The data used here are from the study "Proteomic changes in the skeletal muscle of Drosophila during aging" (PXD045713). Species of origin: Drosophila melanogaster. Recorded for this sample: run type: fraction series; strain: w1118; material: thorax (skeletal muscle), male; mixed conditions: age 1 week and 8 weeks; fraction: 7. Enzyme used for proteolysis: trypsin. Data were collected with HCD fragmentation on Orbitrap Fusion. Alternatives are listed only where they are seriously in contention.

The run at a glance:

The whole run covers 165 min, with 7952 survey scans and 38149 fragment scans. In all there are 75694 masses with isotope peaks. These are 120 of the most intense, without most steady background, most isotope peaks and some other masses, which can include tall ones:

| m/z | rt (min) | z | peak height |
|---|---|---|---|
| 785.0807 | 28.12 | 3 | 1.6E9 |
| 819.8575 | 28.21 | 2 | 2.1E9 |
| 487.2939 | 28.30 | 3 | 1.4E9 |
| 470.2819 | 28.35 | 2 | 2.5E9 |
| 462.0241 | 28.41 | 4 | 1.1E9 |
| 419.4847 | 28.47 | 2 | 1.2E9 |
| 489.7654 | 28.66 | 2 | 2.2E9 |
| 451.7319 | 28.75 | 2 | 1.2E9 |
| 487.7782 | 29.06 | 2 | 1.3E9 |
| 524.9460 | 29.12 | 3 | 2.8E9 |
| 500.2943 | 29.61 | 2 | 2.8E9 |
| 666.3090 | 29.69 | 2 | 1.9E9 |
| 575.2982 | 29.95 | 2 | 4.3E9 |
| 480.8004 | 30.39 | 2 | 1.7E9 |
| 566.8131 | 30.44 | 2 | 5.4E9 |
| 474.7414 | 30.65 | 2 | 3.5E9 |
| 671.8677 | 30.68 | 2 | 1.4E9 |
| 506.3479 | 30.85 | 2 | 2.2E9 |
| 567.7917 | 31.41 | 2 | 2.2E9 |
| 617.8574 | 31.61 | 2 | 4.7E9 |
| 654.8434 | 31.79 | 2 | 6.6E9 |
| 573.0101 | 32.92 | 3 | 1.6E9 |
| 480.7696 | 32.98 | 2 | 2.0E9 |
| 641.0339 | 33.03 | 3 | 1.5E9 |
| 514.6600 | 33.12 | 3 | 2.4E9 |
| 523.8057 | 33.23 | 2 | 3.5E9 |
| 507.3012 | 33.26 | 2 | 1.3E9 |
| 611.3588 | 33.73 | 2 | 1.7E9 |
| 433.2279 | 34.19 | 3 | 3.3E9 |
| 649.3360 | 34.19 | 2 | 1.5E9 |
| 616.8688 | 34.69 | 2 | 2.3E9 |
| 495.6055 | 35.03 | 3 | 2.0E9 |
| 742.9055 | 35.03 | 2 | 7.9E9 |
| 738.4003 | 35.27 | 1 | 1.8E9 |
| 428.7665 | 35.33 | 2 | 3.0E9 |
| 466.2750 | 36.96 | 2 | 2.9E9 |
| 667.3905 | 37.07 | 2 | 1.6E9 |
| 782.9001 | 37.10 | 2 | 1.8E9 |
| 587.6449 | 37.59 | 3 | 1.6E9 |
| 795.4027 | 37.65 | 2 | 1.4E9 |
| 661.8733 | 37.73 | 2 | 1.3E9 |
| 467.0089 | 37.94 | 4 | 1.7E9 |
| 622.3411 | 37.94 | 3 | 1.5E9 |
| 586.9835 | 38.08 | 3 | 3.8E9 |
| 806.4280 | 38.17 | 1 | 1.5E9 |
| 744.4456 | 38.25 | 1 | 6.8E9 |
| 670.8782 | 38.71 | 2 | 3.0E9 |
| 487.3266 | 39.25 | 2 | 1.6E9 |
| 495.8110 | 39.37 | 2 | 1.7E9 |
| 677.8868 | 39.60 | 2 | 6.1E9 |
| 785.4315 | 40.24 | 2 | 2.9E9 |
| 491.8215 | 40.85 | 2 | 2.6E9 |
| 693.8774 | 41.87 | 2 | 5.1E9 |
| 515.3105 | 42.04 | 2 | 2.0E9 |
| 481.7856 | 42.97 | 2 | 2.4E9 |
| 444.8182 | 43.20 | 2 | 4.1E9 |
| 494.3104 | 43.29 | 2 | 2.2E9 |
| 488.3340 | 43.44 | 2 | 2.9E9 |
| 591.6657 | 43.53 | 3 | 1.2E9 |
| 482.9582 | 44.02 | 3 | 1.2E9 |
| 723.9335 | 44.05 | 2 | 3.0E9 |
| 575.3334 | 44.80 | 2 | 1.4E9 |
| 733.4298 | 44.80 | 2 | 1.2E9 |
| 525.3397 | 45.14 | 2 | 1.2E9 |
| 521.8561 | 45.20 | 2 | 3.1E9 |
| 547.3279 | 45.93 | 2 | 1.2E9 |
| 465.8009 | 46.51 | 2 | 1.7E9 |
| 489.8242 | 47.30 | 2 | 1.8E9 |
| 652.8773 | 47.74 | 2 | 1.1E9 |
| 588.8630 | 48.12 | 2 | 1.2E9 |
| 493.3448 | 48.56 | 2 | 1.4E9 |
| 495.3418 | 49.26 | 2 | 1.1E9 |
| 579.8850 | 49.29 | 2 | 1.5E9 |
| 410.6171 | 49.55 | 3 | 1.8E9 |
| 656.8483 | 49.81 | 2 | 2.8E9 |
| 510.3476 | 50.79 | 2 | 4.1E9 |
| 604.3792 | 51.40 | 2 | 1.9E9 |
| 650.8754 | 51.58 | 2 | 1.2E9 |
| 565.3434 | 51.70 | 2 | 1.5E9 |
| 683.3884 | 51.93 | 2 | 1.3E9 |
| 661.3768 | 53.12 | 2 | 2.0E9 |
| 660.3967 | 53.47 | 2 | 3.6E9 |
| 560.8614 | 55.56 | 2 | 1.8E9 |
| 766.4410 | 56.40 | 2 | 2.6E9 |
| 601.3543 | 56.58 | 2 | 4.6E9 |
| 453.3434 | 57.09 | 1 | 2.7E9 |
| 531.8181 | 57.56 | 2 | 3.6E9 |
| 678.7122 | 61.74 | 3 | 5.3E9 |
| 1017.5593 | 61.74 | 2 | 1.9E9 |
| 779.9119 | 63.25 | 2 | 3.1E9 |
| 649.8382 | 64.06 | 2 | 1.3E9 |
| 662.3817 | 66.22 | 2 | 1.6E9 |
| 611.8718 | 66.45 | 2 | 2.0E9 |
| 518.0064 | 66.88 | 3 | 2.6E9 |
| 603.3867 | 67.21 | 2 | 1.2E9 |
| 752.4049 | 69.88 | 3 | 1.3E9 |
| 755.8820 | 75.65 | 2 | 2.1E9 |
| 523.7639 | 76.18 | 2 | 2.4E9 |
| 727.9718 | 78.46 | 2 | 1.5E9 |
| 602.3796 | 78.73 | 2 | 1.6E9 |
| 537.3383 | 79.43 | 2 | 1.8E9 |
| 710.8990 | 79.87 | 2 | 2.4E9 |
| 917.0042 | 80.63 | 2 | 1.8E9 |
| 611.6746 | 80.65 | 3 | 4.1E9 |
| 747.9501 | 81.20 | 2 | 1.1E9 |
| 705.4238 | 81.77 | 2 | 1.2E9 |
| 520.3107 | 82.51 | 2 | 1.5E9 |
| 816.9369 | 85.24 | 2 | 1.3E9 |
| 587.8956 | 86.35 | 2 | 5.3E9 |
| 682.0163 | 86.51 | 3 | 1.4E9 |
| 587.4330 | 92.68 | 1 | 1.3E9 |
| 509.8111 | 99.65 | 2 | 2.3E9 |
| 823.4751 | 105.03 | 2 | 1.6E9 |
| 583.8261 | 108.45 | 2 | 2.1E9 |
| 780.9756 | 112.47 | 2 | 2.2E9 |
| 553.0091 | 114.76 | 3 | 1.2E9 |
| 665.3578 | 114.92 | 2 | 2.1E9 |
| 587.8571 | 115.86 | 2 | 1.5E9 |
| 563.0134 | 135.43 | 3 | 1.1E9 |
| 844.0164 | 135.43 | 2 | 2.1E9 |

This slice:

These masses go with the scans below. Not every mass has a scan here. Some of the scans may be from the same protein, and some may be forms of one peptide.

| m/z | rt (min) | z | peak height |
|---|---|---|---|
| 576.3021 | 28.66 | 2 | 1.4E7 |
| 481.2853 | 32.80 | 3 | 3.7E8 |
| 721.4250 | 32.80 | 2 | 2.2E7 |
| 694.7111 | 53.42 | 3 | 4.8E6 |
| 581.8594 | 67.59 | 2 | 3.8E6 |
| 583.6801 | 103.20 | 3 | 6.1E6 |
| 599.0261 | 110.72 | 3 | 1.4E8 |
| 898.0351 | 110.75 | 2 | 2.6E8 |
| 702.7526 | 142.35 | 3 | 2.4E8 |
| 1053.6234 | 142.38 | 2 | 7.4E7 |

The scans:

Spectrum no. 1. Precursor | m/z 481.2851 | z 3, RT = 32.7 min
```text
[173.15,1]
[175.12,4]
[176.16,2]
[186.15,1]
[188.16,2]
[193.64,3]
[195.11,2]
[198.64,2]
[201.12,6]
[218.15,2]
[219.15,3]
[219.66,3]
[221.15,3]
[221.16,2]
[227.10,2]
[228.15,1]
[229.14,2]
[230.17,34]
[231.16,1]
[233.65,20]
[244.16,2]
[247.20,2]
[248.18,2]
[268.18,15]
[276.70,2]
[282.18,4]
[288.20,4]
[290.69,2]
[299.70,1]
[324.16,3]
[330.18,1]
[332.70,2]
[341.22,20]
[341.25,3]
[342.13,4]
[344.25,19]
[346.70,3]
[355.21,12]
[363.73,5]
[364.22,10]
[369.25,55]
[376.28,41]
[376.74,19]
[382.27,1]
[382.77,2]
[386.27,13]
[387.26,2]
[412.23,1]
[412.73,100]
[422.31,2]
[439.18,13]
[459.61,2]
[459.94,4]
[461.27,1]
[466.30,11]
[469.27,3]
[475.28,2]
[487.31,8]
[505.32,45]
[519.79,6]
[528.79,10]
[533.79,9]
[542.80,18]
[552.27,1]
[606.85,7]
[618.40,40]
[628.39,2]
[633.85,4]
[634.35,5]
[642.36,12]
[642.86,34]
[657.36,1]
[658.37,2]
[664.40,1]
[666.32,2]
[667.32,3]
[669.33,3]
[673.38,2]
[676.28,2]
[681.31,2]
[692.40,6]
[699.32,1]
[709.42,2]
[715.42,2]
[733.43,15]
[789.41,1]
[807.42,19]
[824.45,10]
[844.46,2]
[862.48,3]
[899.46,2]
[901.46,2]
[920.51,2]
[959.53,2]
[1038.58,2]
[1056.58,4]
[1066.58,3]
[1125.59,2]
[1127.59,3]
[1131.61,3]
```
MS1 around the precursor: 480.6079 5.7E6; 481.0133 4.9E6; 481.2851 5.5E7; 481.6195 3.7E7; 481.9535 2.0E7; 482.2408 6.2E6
Fragment matches: y1 (376.28), y2 (505.32), y3 (618.40), y4 (733.43), y5 (862.48), y6 (959.53), y7 (1056.58), y7 2+ (528.79), b1 (386.27), b1 2+ (193.64), b3 2+ (290.69), b4 (709.42), b4 2+ (355.21), b5 (824.45), b5 2+ (412.73), b6 2+ (469.27), b7 (1066.58), b7 2+ (533.79), y2-H2O (487.31), y2-H2O 2+ (244.16), y4-H2O (715.42), y5-H2O (844.46), y7-H2O 2+ (519.79), b2-NH3 (466.30), b2-NH3 2+ (233.65), b3-NH3 2+ (282.18), b4-NH3 (692.40), b4-NH3 2+ (346.70), b5-NH3 (807.42), b6-NH3 (920.51), a7 (1038.58), precursor-H2O 3+ (475.28), int(PP) (195.11), int(PE) (227.10), int(PPE) (324.16), int(PED) (342.13), int(PPED) (439.18), int(PPEDL) (552.27), int(PPEDLE) (681.31), whole tag (230.17)
Rank 1: (tmt)-RPPEDLEK(tmt)
Reliability: 99%

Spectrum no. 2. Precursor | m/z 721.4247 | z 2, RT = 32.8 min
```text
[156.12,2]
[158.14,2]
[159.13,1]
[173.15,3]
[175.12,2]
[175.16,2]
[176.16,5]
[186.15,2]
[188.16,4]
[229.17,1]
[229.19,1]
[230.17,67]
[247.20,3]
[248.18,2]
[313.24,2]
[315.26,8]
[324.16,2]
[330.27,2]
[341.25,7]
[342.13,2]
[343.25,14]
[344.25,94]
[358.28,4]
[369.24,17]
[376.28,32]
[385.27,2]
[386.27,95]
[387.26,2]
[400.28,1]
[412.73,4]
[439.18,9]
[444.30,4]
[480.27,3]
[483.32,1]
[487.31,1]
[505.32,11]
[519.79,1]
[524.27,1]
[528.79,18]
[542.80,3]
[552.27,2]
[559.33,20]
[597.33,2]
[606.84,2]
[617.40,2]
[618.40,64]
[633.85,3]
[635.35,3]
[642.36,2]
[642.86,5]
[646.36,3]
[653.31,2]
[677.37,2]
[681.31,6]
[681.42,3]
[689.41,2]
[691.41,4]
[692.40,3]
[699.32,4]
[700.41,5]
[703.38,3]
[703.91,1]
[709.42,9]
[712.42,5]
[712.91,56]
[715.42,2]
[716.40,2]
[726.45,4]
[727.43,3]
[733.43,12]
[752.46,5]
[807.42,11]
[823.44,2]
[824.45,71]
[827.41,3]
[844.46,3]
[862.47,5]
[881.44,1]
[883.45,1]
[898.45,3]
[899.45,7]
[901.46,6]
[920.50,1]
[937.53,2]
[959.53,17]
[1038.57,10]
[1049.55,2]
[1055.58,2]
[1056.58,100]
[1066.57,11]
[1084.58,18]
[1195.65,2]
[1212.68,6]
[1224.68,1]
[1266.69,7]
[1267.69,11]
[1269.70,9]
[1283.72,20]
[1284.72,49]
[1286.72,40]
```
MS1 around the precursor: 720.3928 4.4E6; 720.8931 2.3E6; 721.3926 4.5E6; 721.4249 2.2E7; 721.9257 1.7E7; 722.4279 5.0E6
The same neutral mass as scan 1, in a different charge state and at about the same time. The peaks in common include scan 1's y1, y2, y3, y4, y5, y6, y7 and y7 2+.
Fragment matches: y1 (376.28), y2 (505.32), y3 (618.40), y4 (733.43), y5 (862.47), y6 (959.53), y6 2+ (480.27), y7 (1056.58), y7 2+ (528.79), b1 (386.27), b2 (483.32), b4 (709.42), b5 (824.45), b5 2+ (412.73), b6 (937.53), b7 (1066.57), y2-H2O (487.31), y4-H2O (715.42), y4-NH3 (716.40), y5-H2O (844.46), y7-H2O (1038.57), y7-H2O 2+ (519.79), b4-H2O (691.41), b4-NH3 (692.40), b5-NH3 (807.42), b6-NH3 (920.50), b7-NH3 (1049.55), a1 (358.28), a4 (681.42), precursor-H2O 2+ (712.42), precursor-NH3 2+ (712.91), int(PPE) (324.16), int(PED) (342.13), int(PPED) (439.18), int(PPEDL) (552.27), int(PPEDLE) (681.31), whole tag (230.17)
Rank 1: (tmt)-RPPEDLEK(tmt)
Reliability: 99%

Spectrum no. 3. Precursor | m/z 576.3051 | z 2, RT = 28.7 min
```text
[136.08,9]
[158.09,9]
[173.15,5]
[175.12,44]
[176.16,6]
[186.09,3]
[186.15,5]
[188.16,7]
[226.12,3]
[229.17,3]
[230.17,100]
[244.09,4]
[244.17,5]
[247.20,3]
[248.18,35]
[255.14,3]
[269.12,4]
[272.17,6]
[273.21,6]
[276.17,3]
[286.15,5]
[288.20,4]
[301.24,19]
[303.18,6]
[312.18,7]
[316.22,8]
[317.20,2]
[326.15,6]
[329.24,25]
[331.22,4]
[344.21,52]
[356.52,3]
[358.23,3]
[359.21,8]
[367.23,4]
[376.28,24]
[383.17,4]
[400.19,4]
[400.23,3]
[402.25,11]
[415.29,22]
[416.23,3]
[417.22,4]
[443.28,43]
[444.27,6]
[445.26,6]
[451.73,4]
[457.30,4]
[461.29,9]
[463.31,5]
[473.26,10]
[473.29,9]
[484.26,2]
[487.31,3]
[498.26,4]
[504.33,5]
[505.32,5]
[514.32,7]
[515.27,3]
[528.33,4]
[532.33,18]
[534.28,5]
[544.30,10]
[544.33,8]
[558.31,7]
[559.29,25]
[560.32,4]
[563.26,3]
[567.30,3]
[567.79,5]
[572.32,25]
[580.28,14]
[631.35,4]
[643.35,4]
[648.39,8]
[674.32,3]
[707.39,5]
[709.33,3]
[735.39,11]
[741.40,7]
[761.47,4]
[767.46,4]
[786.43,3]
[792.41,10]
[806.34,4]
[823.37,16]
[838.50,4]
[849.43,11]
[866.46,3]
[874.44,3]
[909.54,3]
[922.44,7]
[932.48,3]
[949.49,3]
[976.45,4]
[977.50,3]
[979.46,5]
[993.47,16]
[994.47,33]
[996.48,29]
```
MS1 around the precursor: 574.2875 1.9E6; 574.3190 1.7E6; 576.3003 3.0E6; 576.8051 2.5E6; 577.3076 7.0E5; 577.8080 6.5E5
Fragment matches: y1 (175.12), y2 (303.18), y4 (417.22), y5 (580.28), y6 (709.33), y7 (823.37), b1 (329.24), b2 (443.28), b3 (572.32), b4 (735.39), b5 (792.41), b6 (849.43), y1-NH3 (158.09), y2-NH3 (286.15), y4-NH3 (400.19), y5-NH3 (563.26), y7-NH3 (806.34), a1 (301.24), a2 (415.29), a3 (544.33), a4 (707.39), precursor-H2O 2+ (567.30), precursor-NH3 2+ (567.79), Y immonium (136.08), whole tag (230.17)
Rank 1: (tmt)-VNEYGGQR
Reliability: 99%

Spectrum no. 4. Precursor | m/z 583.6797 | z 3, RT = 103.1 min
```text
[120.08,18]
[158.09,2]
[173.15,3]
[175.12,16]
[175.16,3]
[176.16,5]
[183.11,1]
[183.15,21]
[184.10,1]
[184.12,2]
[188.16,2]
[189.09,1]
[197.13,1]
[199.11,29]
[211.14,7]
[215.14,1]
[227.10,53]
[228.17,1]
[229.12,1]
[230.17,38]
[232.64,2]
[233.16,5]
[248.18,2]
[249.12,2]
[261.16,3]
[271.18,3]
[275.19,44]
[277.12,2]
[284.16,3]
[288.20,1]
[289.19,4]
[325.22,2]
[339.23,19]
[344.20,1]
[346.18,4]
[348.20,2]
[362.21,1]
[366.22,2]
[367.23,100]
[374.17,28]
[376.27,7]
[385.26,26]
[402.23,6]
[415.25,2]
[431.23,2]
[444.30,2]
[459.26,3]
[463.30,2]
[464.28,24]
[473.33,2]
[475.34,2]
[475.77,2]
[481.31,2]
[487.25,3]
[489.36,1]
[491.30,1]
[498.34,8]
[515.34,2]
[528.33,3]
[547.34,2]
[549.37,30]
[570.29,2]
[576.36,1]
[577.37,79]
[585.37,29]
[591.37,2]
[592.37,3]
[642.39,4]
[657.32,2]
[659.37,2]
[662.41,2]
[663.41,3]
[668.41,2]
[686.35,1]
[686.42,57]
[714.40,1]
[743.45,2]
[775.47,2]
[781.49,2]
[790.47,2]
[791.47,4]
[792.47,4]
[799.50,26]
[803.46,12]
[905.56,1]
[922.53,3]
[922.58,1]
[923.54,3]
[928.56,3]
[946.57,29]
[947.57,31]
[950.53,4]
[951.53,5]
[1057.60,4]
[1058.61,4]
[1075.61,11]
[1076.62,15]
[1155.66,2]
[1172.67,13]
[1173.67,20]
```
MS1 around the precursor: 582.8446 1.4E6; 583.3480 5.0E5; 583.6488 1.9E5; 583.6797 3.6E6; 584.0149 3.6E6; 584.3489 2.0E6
Fragment matches: y1 (175.12), y2 (288.20), y3 (385.26), y4 (498.34), y5 (585.37), y6 (686.42), y7 (799.50), y8 (946.57), y9 (1075.61), y10 (1172.67), b1 (367.23), b1 2+ (184.12), b2 (464.28), b2 2+ (232.64), b3 (577.37), b3 2+ (289.19), b5 (803.46), b5 2+ (402.23), b6 (950.53), b6 2+ (475.77), y1-NH3 (158.09), y2-NH3 (271.18), y4-NH3 (481.31), y6-H2O (668.41), y7-H2O (781.49), y8-H2O (928.56), y9-H2O (1057.60), a1 (339.23), a3 (549.37), a5 (775.47), a6 (922.53), int(PI-CO) (183.15), int(TS) (189.09), int(LT-H2O) (197.13), int(PE-CO) (199.11), int(PI) (211.14), int(LT) (215.14), int(PE) (227.10), int(FL-CO) (233.16), int(EF-CO) (249.12), int(FL) (261.16), int(EF) (277.12), int(FLT-H2O) (344.20), int(FLT) (362.21), int(PEF) (374.17), int(IPEF) (487.25), F immonium (120.08), whole tag (230.17), a6 isotope (923.54), y8 isotope (947.57), b6 isotope (951.53), y9-H2O isotope (1058.61)
Rank 1: (tmt)-HPIPEFLTSIPIR
Reliability: 99%

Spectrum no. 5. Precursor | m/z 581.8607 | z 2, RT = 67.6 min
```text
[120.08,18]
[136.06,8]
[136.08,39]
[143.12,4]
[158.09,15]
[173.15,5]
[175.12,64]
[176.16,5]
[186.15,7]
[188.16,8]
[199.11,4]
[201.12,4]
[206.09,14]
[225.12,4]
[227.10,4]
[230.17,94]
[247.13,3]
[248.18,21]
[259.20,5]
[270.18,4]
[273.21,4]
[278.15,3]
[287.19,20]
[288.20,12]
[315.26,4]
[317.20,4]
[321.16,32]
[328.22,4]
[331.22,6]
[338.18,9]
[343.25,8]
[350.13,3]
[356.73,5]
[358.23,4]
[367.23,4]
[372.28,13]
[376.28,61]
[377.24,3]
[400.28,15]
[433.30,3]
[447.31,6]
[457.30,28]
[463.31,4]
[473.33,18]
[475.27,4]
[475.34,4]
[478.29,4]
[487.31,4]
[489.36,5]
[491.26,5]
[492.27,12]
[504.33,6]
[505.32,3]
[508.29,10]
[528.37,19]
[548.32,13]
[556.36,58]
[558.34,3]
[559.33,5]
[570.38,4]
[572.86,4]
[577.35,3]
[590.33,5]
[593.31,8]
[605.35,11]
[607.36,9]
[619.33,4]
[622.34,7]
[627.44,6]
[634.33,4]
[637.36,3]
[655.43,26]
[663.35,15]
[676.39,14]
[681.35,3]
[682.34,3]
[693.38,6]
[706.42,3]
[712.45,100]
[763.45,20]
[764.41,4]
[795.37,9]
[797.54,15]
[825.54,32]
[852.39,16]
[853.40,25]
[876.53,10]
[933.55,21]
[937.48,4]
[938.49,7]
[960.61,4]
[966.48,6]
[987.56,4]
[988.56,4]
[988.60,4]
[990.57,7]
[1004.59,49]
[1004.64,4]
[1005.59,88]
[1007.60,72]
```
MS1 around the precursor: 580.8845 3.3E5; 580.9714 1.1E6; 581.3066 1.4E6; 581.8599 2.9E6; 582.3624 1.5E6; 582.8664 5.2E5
Fragment matches: y1 (175.12), y2 (338.18), y4 (508.29), y5 (607.36), y6 (706.42), y7 (763.45), y8 (876.53), b1 (287.19), b2 (400.28), b3 (457.30), b4 (556.36), b5 (655.43), b6 (712.45), b7 (825.54), b8 (988.60), y1-NH3 (158.09), y2-NH3 (321.16), y4-NH3 (491.26), y5-NH3 (590.33), a1 (259.20), a2 (372.28), a4 (528.37), a5 (627.44), a7 (797.54), a8 (960.61), precursor-H2O 2+ (572.86), int(LGV) (270.18), Y immonium (136.08), whole tag (230.17)
Rank 1: (tmt)-GLGVVGIYR
Reliability: 99%

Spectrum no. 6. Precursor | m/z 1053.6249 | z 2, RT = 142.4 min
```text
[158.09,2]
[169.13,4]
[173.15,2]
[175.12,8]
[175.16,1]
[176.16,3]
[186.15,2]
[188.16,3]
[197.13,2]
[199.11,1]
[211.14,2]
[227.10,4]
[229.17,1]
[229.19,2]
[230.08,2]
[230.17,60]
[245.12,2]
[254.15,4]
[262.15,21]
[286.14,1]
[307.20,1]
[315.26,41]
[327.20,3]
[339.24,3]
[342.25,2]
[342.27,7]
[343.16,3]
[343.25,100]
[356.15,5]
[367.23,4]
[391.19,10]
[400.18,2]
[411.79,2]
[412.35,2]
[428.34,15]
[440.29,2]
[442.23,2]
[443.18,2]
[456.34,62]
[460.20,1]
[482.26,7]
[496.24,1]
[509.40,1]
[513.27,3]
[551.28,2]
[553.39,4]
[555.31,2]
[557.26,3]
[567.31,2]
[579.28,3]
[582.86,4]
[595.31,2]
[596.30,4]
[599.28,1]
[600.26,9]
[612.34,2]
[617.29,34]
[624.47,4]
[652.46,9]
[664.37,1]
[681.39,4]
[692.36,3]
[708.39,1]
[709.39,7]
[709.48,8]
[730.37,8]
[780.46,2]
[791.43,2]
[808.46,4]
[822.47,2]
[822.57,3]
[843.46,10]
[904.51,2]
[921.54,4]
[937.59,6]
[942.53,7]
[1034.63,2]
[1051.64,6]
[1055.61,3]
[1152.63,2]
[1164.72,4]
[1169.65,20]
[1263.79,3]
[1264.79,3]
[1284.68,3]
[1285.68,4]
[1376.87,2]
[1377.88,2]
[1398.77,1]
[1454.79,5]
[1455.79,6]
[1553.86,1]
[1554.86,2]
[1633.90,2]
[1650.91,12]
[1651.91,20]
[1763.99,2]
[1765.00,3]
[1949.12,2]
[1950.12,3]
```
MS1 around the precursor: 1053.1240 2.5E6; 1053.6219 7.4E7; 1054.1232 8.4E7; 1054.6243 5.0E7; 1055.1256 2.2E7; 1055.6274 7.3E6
Fragment matches: y1 (175.12), y2 (262.15), y3 (391.19), y5 (617.29), y6 (730.37), y7 (843.46), y8 (942.53), y9 (1055.61), y10 (1169.65), y11 (1284.68), y13 (1454.79), y14 (1553.86), y15 (1650.91), y16 (1763.99), b1 (343.25), b2 (456.34), b3 (553.39), b4 (652.46), b5 (709.48), b6 (822.57), b7 (937.59), b8 (1051.64), b9 (1164.72), b10 (1263.79), b11 (1376.87), y1-NH3 (158.09), y2-NH3 (245.12), y5-H2O (599.28), y5-NH3 (600.26), y10-NH3 (1152.63), a1 (315.26), a2 (428.34), a4 (624.47), int(PV-CO) (169.13), int(PV) (197.13), int(PE-CO) (199.11), int(LP) (211.14), int(PE) (227.10), int(DN) (230.08), int(PVG) (254.15), int(GLD) (286.14), int(NLV) (327.20), int(LDN) (343.16), int(PEE) (356.15), int(LPVG) (367.23), int(GLDN) (400.18), int(NLVL) (440.29), int(DNLV) (442.23), int(PEES) (443.18), int(PVGLD) (482.26), int(PVGLDN) (596.30), whole tag (230.17), b10 isotope (1264.79), y11 isotope (1285.68), b11 isotope (1377.88), y13 isotope (1455.79), y14 isotope (1554.86), y15 isotope (1651.91), y16 isotope (1765.00)
Rank 1: (tmt)-LLPVGLDNLVLIPEESR
Reliability: 99%

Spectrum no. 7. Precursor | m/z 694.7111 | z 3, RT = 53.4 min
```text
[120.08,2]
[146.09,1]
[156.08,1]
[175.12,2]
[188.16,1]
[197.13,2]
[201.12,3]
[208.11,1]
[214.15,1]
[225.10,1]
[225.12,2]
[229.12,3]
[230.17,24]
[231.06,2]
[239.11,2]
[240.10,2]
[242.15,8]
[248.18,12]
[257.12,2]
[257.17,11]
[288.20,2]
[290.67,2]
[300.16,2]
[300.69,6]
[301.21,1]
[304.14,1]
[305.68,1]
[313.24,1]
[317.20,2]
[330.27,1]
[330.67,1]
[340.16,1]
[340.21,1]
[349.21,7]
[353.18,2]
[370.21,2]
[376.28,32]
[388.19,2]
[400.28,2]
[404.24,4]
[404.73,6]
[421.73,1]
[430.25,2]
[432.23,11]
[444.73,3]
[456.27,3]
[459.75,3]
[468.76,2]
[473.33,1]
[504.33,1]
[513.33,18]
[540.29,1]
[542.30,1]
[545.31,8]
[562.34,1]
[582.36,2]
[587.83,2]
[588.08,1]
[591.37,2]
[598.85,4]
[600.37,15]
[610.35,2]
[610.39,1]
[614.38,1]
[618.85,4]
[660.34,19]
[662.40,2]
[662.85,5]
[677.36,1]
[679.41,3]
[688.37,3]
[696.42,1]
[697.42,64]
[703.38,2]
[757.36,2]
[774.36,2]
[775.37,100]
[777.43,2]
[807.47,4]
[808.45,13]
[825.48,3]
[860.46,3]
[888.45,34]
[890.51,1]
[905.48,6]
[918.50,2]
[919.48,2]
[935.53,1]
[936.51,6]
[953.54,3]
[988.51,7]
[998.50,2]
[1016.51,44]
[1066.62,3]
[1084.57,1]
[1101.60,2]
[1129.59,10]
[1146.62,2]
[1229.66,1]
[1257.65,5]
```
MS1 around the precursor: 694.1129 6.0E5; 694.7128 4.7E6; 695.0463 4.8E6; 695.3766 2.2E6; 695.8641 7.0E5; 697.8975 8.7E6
Fragment matches: y1 (376.28), y2 (513.33), y2 2+ (257.17), y3 (600.37), y3 2+ (300.69), y4 (697.42), y4 2+ (349.21), y5 (825.48), y6 (953.54), y7 (1066.62), b1 (317.20), b2 (432.23), b3 (545.31), b4 (660.34), b5 (775.37), b6 (888.45), b7 (1016.51), b8 (1129.59), b9 (1257.65), y3-H2O (582.36), y4-H2O (679.41), y4-H2O 2+ (340.21), y5-H2O (807.47), y5-NH3 (808.45), y5-NH3 2+ (404.73), y6-H2O (935.53), y6-NH3 (936.51), y6-NH3 2+ (468.76), y10-NH3 2+ (703.38), b5-H2O (757.36), b7-H2O (998.50), a2 (404.24), a6 (860.46), a7 (988.51), a8 (1101.60), a9 (1229.66), int(DL-CO) (201.12), int(LQ-CO) (214.15), int(SH) (225.10), int(DL) (229.12), int(DD) (231.06), int(LQ) (242.15), int(QQ) (257.12), int(QLQ) (370.21), whole tag (230.17)
Rank 1: (tmt)-SDLDDLQLQQPSHK(tmt)
Reliability: 99%

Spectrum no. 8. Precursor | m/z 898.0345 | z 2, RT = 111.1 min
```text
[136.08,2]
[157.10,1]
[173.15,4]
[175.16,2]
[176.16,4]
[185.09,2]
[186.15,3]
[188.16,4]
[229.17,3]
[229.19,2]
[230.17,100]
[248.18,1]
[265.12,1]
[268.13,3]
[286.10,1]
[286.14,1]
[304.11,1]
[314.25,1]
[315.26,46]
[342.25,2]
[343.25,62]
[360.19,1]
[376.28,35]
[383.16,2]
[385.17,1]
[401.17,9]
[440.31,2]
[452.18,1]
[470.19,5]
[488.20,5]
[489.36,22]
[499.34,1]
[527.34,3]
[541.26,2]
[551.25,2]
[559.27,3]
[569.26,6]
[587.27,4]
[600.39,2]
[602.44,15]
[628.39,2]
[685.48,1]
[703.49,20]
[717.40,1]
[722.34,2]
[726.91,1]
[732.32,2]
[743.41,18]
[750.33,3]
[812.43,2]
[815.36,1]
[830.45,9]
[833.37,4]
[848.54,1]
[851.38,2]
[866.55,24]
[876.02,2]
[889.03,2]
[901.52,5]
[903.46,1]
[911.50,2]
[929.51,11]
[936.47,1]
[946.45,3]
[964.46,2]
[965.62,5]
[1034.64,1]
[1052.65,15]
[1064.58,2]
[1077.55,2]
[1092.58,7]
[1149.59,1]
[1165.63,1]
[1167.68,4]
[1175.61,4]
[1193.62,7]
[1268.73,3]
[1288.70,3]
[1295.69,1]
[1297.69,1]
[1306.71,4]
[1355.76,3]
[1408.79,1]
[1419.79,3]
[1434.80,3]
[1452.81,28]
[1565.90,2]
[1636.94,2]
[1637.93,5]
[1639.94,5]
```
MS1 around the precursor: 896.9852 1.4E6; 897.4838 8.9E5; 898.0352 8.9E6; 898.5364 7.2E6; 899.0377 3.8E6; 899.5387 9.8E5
Fragment matches: y1 (376.28), y2 (489.36), y3 (602.44), y4 (703.49), y5 (866.55), y6 (965.62), y7 (1052.65), y8 (1167.68), y9 (1268.73), y10 (1355.76), y11 (1452.81), y11 2+ (726.91), b1 (343.25), b2 (440.31), b3 (527.34), b4 (628.39), b5 (743.41), b6 (830.45), b7 (929.51), b8 (1092.58), b9 (1193.62), b10 (1306.71), b11 (1419.79), y4-H2O (685.48), y5-H2O (848.54), y7-H2O (1034.64), y11-H2O (1434.80), b6-H2O (812.43), b7-H2O (911.50), b9-H2O (1175.61), b10-H2O (1288.70), a1 (315.26), a3 (499.34), a4 (600.39), a7 (901.52), a8 (1064.58), a9 (1165.63), precursor-H2O 2+ (889.03), int(PS-CO) (157.10), int(PS) (185.09), int(YT) (265.12), int(PST-H2O) (268.13), int(STD-H2O) (286.10), int(PST) (286.14), int(STD) (304.11), int(PSTD) (401.17), int(PSTDS) (488.20), int(PSTDSV) (587.27), Y immonium (136.08), whole tag (230.17)
Rank 1: (tmt)-LPSTDSVYTLLK(tmt)
Reliability: 99%

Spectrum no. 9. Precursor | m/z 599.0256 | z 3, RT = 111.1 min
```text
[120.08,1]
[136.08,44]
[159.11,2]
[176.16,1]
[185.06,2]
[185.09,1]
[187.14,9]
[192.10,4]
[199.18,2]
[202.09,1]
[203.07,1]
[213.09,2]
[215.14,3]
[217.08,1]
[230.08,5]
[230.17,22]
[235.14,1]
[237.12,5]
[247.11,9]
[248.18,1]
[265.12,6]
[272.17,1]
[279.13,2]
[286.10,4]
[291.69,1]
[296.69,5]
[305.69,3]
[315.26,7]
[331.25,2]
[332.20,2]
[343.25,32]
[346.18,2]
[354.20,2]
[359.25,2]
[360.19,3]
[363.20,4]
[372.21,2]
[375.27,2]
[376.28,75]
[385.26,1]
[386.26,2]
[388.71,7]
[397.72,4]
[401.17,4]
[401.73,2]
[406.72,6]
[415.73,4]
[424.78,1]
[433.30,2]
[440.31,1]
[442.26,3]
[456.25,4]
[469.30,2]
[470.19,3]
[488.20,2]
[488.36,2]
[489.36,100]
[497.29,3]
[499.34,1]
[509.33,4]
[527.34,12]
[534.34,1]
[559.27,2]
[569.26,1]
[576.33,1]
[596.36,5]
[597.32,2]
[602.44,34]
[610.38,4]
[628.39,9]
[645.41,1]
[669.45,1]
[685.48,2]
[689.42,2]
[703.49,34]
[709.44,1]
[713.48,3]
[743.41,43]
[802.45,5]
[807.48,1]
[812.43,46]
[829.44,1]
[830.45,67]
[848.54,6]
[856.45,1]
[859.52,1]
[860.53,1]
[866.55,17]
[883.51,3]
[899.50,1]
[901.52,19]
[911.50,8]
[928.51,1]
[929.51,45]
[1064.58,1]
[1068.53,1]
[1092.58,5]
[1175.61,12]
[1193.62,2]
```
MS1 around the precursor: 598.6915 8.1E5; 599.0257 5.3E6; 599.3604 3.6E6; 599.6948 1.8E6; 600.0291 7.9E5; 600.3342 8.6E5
Same neutral mass as scan 8, in a different charge state and at about the same time. Recurring here: that scan's b7, b8, b9, y1, y2, y3, y4 and y5.
Fragment matches: y1 (376.28), y2 (489.36), y3 (602.44), y4 (703.49), y5 (866.55), b1 (343.25), b2 (440.31), b3 (527.34), b4 (628.39), b5 (743.41), b6 (830.45), b7 (929.51), b8 (1092.58), b9 (1193.62), y1-NH3 (359.25), y4-H2O (685.48), y5-H2O (848.54), y5-H2O 2+ (424.78), b3-H2O (509.33), b4-H2O (610.38), b6-H2O (812.43), b7-H2O (911.50), b9-H2O (1175.61), a1 (315.26), a3 (499.34), a6 (802.45), a7 (901.52), a8 (1064.58), int(DS-H2O) (185.06), int(PS) (185.09), int(TL-CO) (187.14), int(DS) (203.07), int(TL) (215.14), int(TD) (217.08), int(YT-CO) (237.12), int(YT-H2O) (247.11), int(YT) (265.12), int(PSTD) (401.17), int(PSTDS) (488.20), Y immonium (136.08), whole tag (230.17)
Rank 1: (tmt)-LPSTDSVYTLLK(tmt)
Reliability: 99%

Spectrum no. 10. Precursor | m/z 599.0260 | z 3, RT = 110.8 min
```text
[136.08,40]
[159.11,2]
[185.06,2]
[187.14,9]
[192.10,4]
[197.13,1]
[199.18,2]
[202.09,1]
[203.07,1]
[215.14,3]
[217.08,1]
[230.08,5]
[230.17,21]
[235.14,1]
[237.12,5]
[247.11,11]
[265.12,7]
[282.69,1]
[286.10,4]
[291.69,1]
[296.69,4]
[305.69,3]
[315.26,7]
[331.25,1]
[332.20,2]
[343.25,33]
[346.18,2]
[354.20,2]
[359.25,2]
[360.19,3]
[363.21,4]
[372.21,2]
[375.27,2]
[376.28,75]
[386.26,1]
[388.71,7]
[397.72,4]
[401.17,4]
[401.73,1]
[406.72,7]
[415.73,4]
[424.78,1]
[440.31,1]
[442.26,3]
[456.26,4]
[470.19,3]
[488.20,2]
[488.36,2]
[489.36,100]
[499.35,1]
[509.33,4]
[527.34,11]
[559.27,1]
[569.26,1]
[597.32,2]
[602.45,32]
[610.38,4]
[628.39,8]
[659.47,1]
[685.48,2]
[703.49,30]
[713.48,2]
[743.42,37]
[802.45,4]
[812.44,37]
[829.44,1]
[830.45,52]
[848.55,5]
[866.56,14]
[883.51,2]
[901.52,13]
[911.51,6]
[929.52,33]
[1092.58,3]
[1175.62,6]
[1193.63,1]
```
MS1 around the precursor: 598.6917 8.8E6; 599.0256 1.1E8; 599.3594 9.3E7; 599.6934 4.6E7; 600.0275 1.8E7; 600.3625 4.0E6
The same precursor as scan 9 and at about the same time. Recurring here: scan 9's b7, b8, b9, y1, y2, y3, y4 and y5.
Fragment matches: y1 (376.28), y2 (489.36), y3 (602.45), y4 (703.49), y5 (866.56), b1 (343.25), b2 (440.31), b3 (527.34), b4 (628.39), b5 (743.42), b6 (830.45), b7 (929.52), b8 (1092.58), b9 (1193.63), y1-NH3 (359.25), y4-H2O (685.48), y5-H2O (848.55), y5-H2O 2+ (424.78), b3-H2O (509.33), b4-H2O (610.38), b6-H2O (812.44), b7-H2O (911.51), b9-H2O (1175.62), a1 (315.26), a3 (499.35), a6 (802.45), a7 (901.52), int(DS-H2O) (185.06), int(TL-CO) (187.14), int(TL-H2O) (197.13), int(DS) (203.07), int(TL) (215.14), int(TD) (217.08), int(YT-CO) (237.12), int(YT-H2O) (247.11), int(YT) (265.12), int(PSTD) (401.17), int(PSTDS) (488.20), Y immonium (136.08), whole tag (230.17)
Rank 1: (tmt)-LPSTDSVYTLLK(tmt)
Reliability: 99%

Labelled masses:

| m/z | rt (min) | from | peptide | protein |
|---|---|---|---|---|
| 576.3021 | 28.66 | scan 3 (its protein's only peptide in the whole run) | (tmt)-VNEYGGQR | PIG-T (rests on one peptide) |
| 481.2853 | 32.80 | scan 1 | (tmt)-RPPEDLEK(tmt) | hts |
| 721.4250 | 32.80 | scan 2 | (tmt)-RPPEDLEK(tmt) | hts |
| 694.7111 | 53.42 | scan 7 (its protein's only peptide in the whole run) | (tmt)-SDLDDLQLQQPSHK(tmt) | MOG interacting and ectopic P-granules protein 1 (Q3KN57) (rests on one peptide) |
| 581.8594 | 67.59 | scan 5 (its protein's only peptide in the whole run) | (tmt)-GLGVVGIYR | RhoGAP19D (rests on one peptide) |
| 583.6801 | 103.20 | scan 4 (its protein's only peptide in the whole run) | (tmt)-HPIPEFLTSIPIR | Uncharacterized protein, isoform C (A0A0B4K6L3) (rests on one peptide) |
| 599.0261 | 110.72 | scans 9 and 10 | (tmt)-LPSTDSVYTLLK(tmt) | Tps1 |
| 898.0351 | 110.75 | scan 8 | (tmt)-LPSTDSVYTLLK(tmt) | Tps1 |
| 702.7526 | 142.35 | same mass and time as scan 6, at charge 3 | (tmt)-LLPVGLDNLVLIPEESR | hts |
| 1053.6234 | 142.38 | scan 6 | (tmt)-LLPVGLDNLVLIPEESR | hts |

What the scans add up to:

- Scans 1, 2 and 6: 2 peptides of Protein hu-li tai shao (hts, Q02645). These scans cover residues 304-320 and 329-336 of its 1156 residues.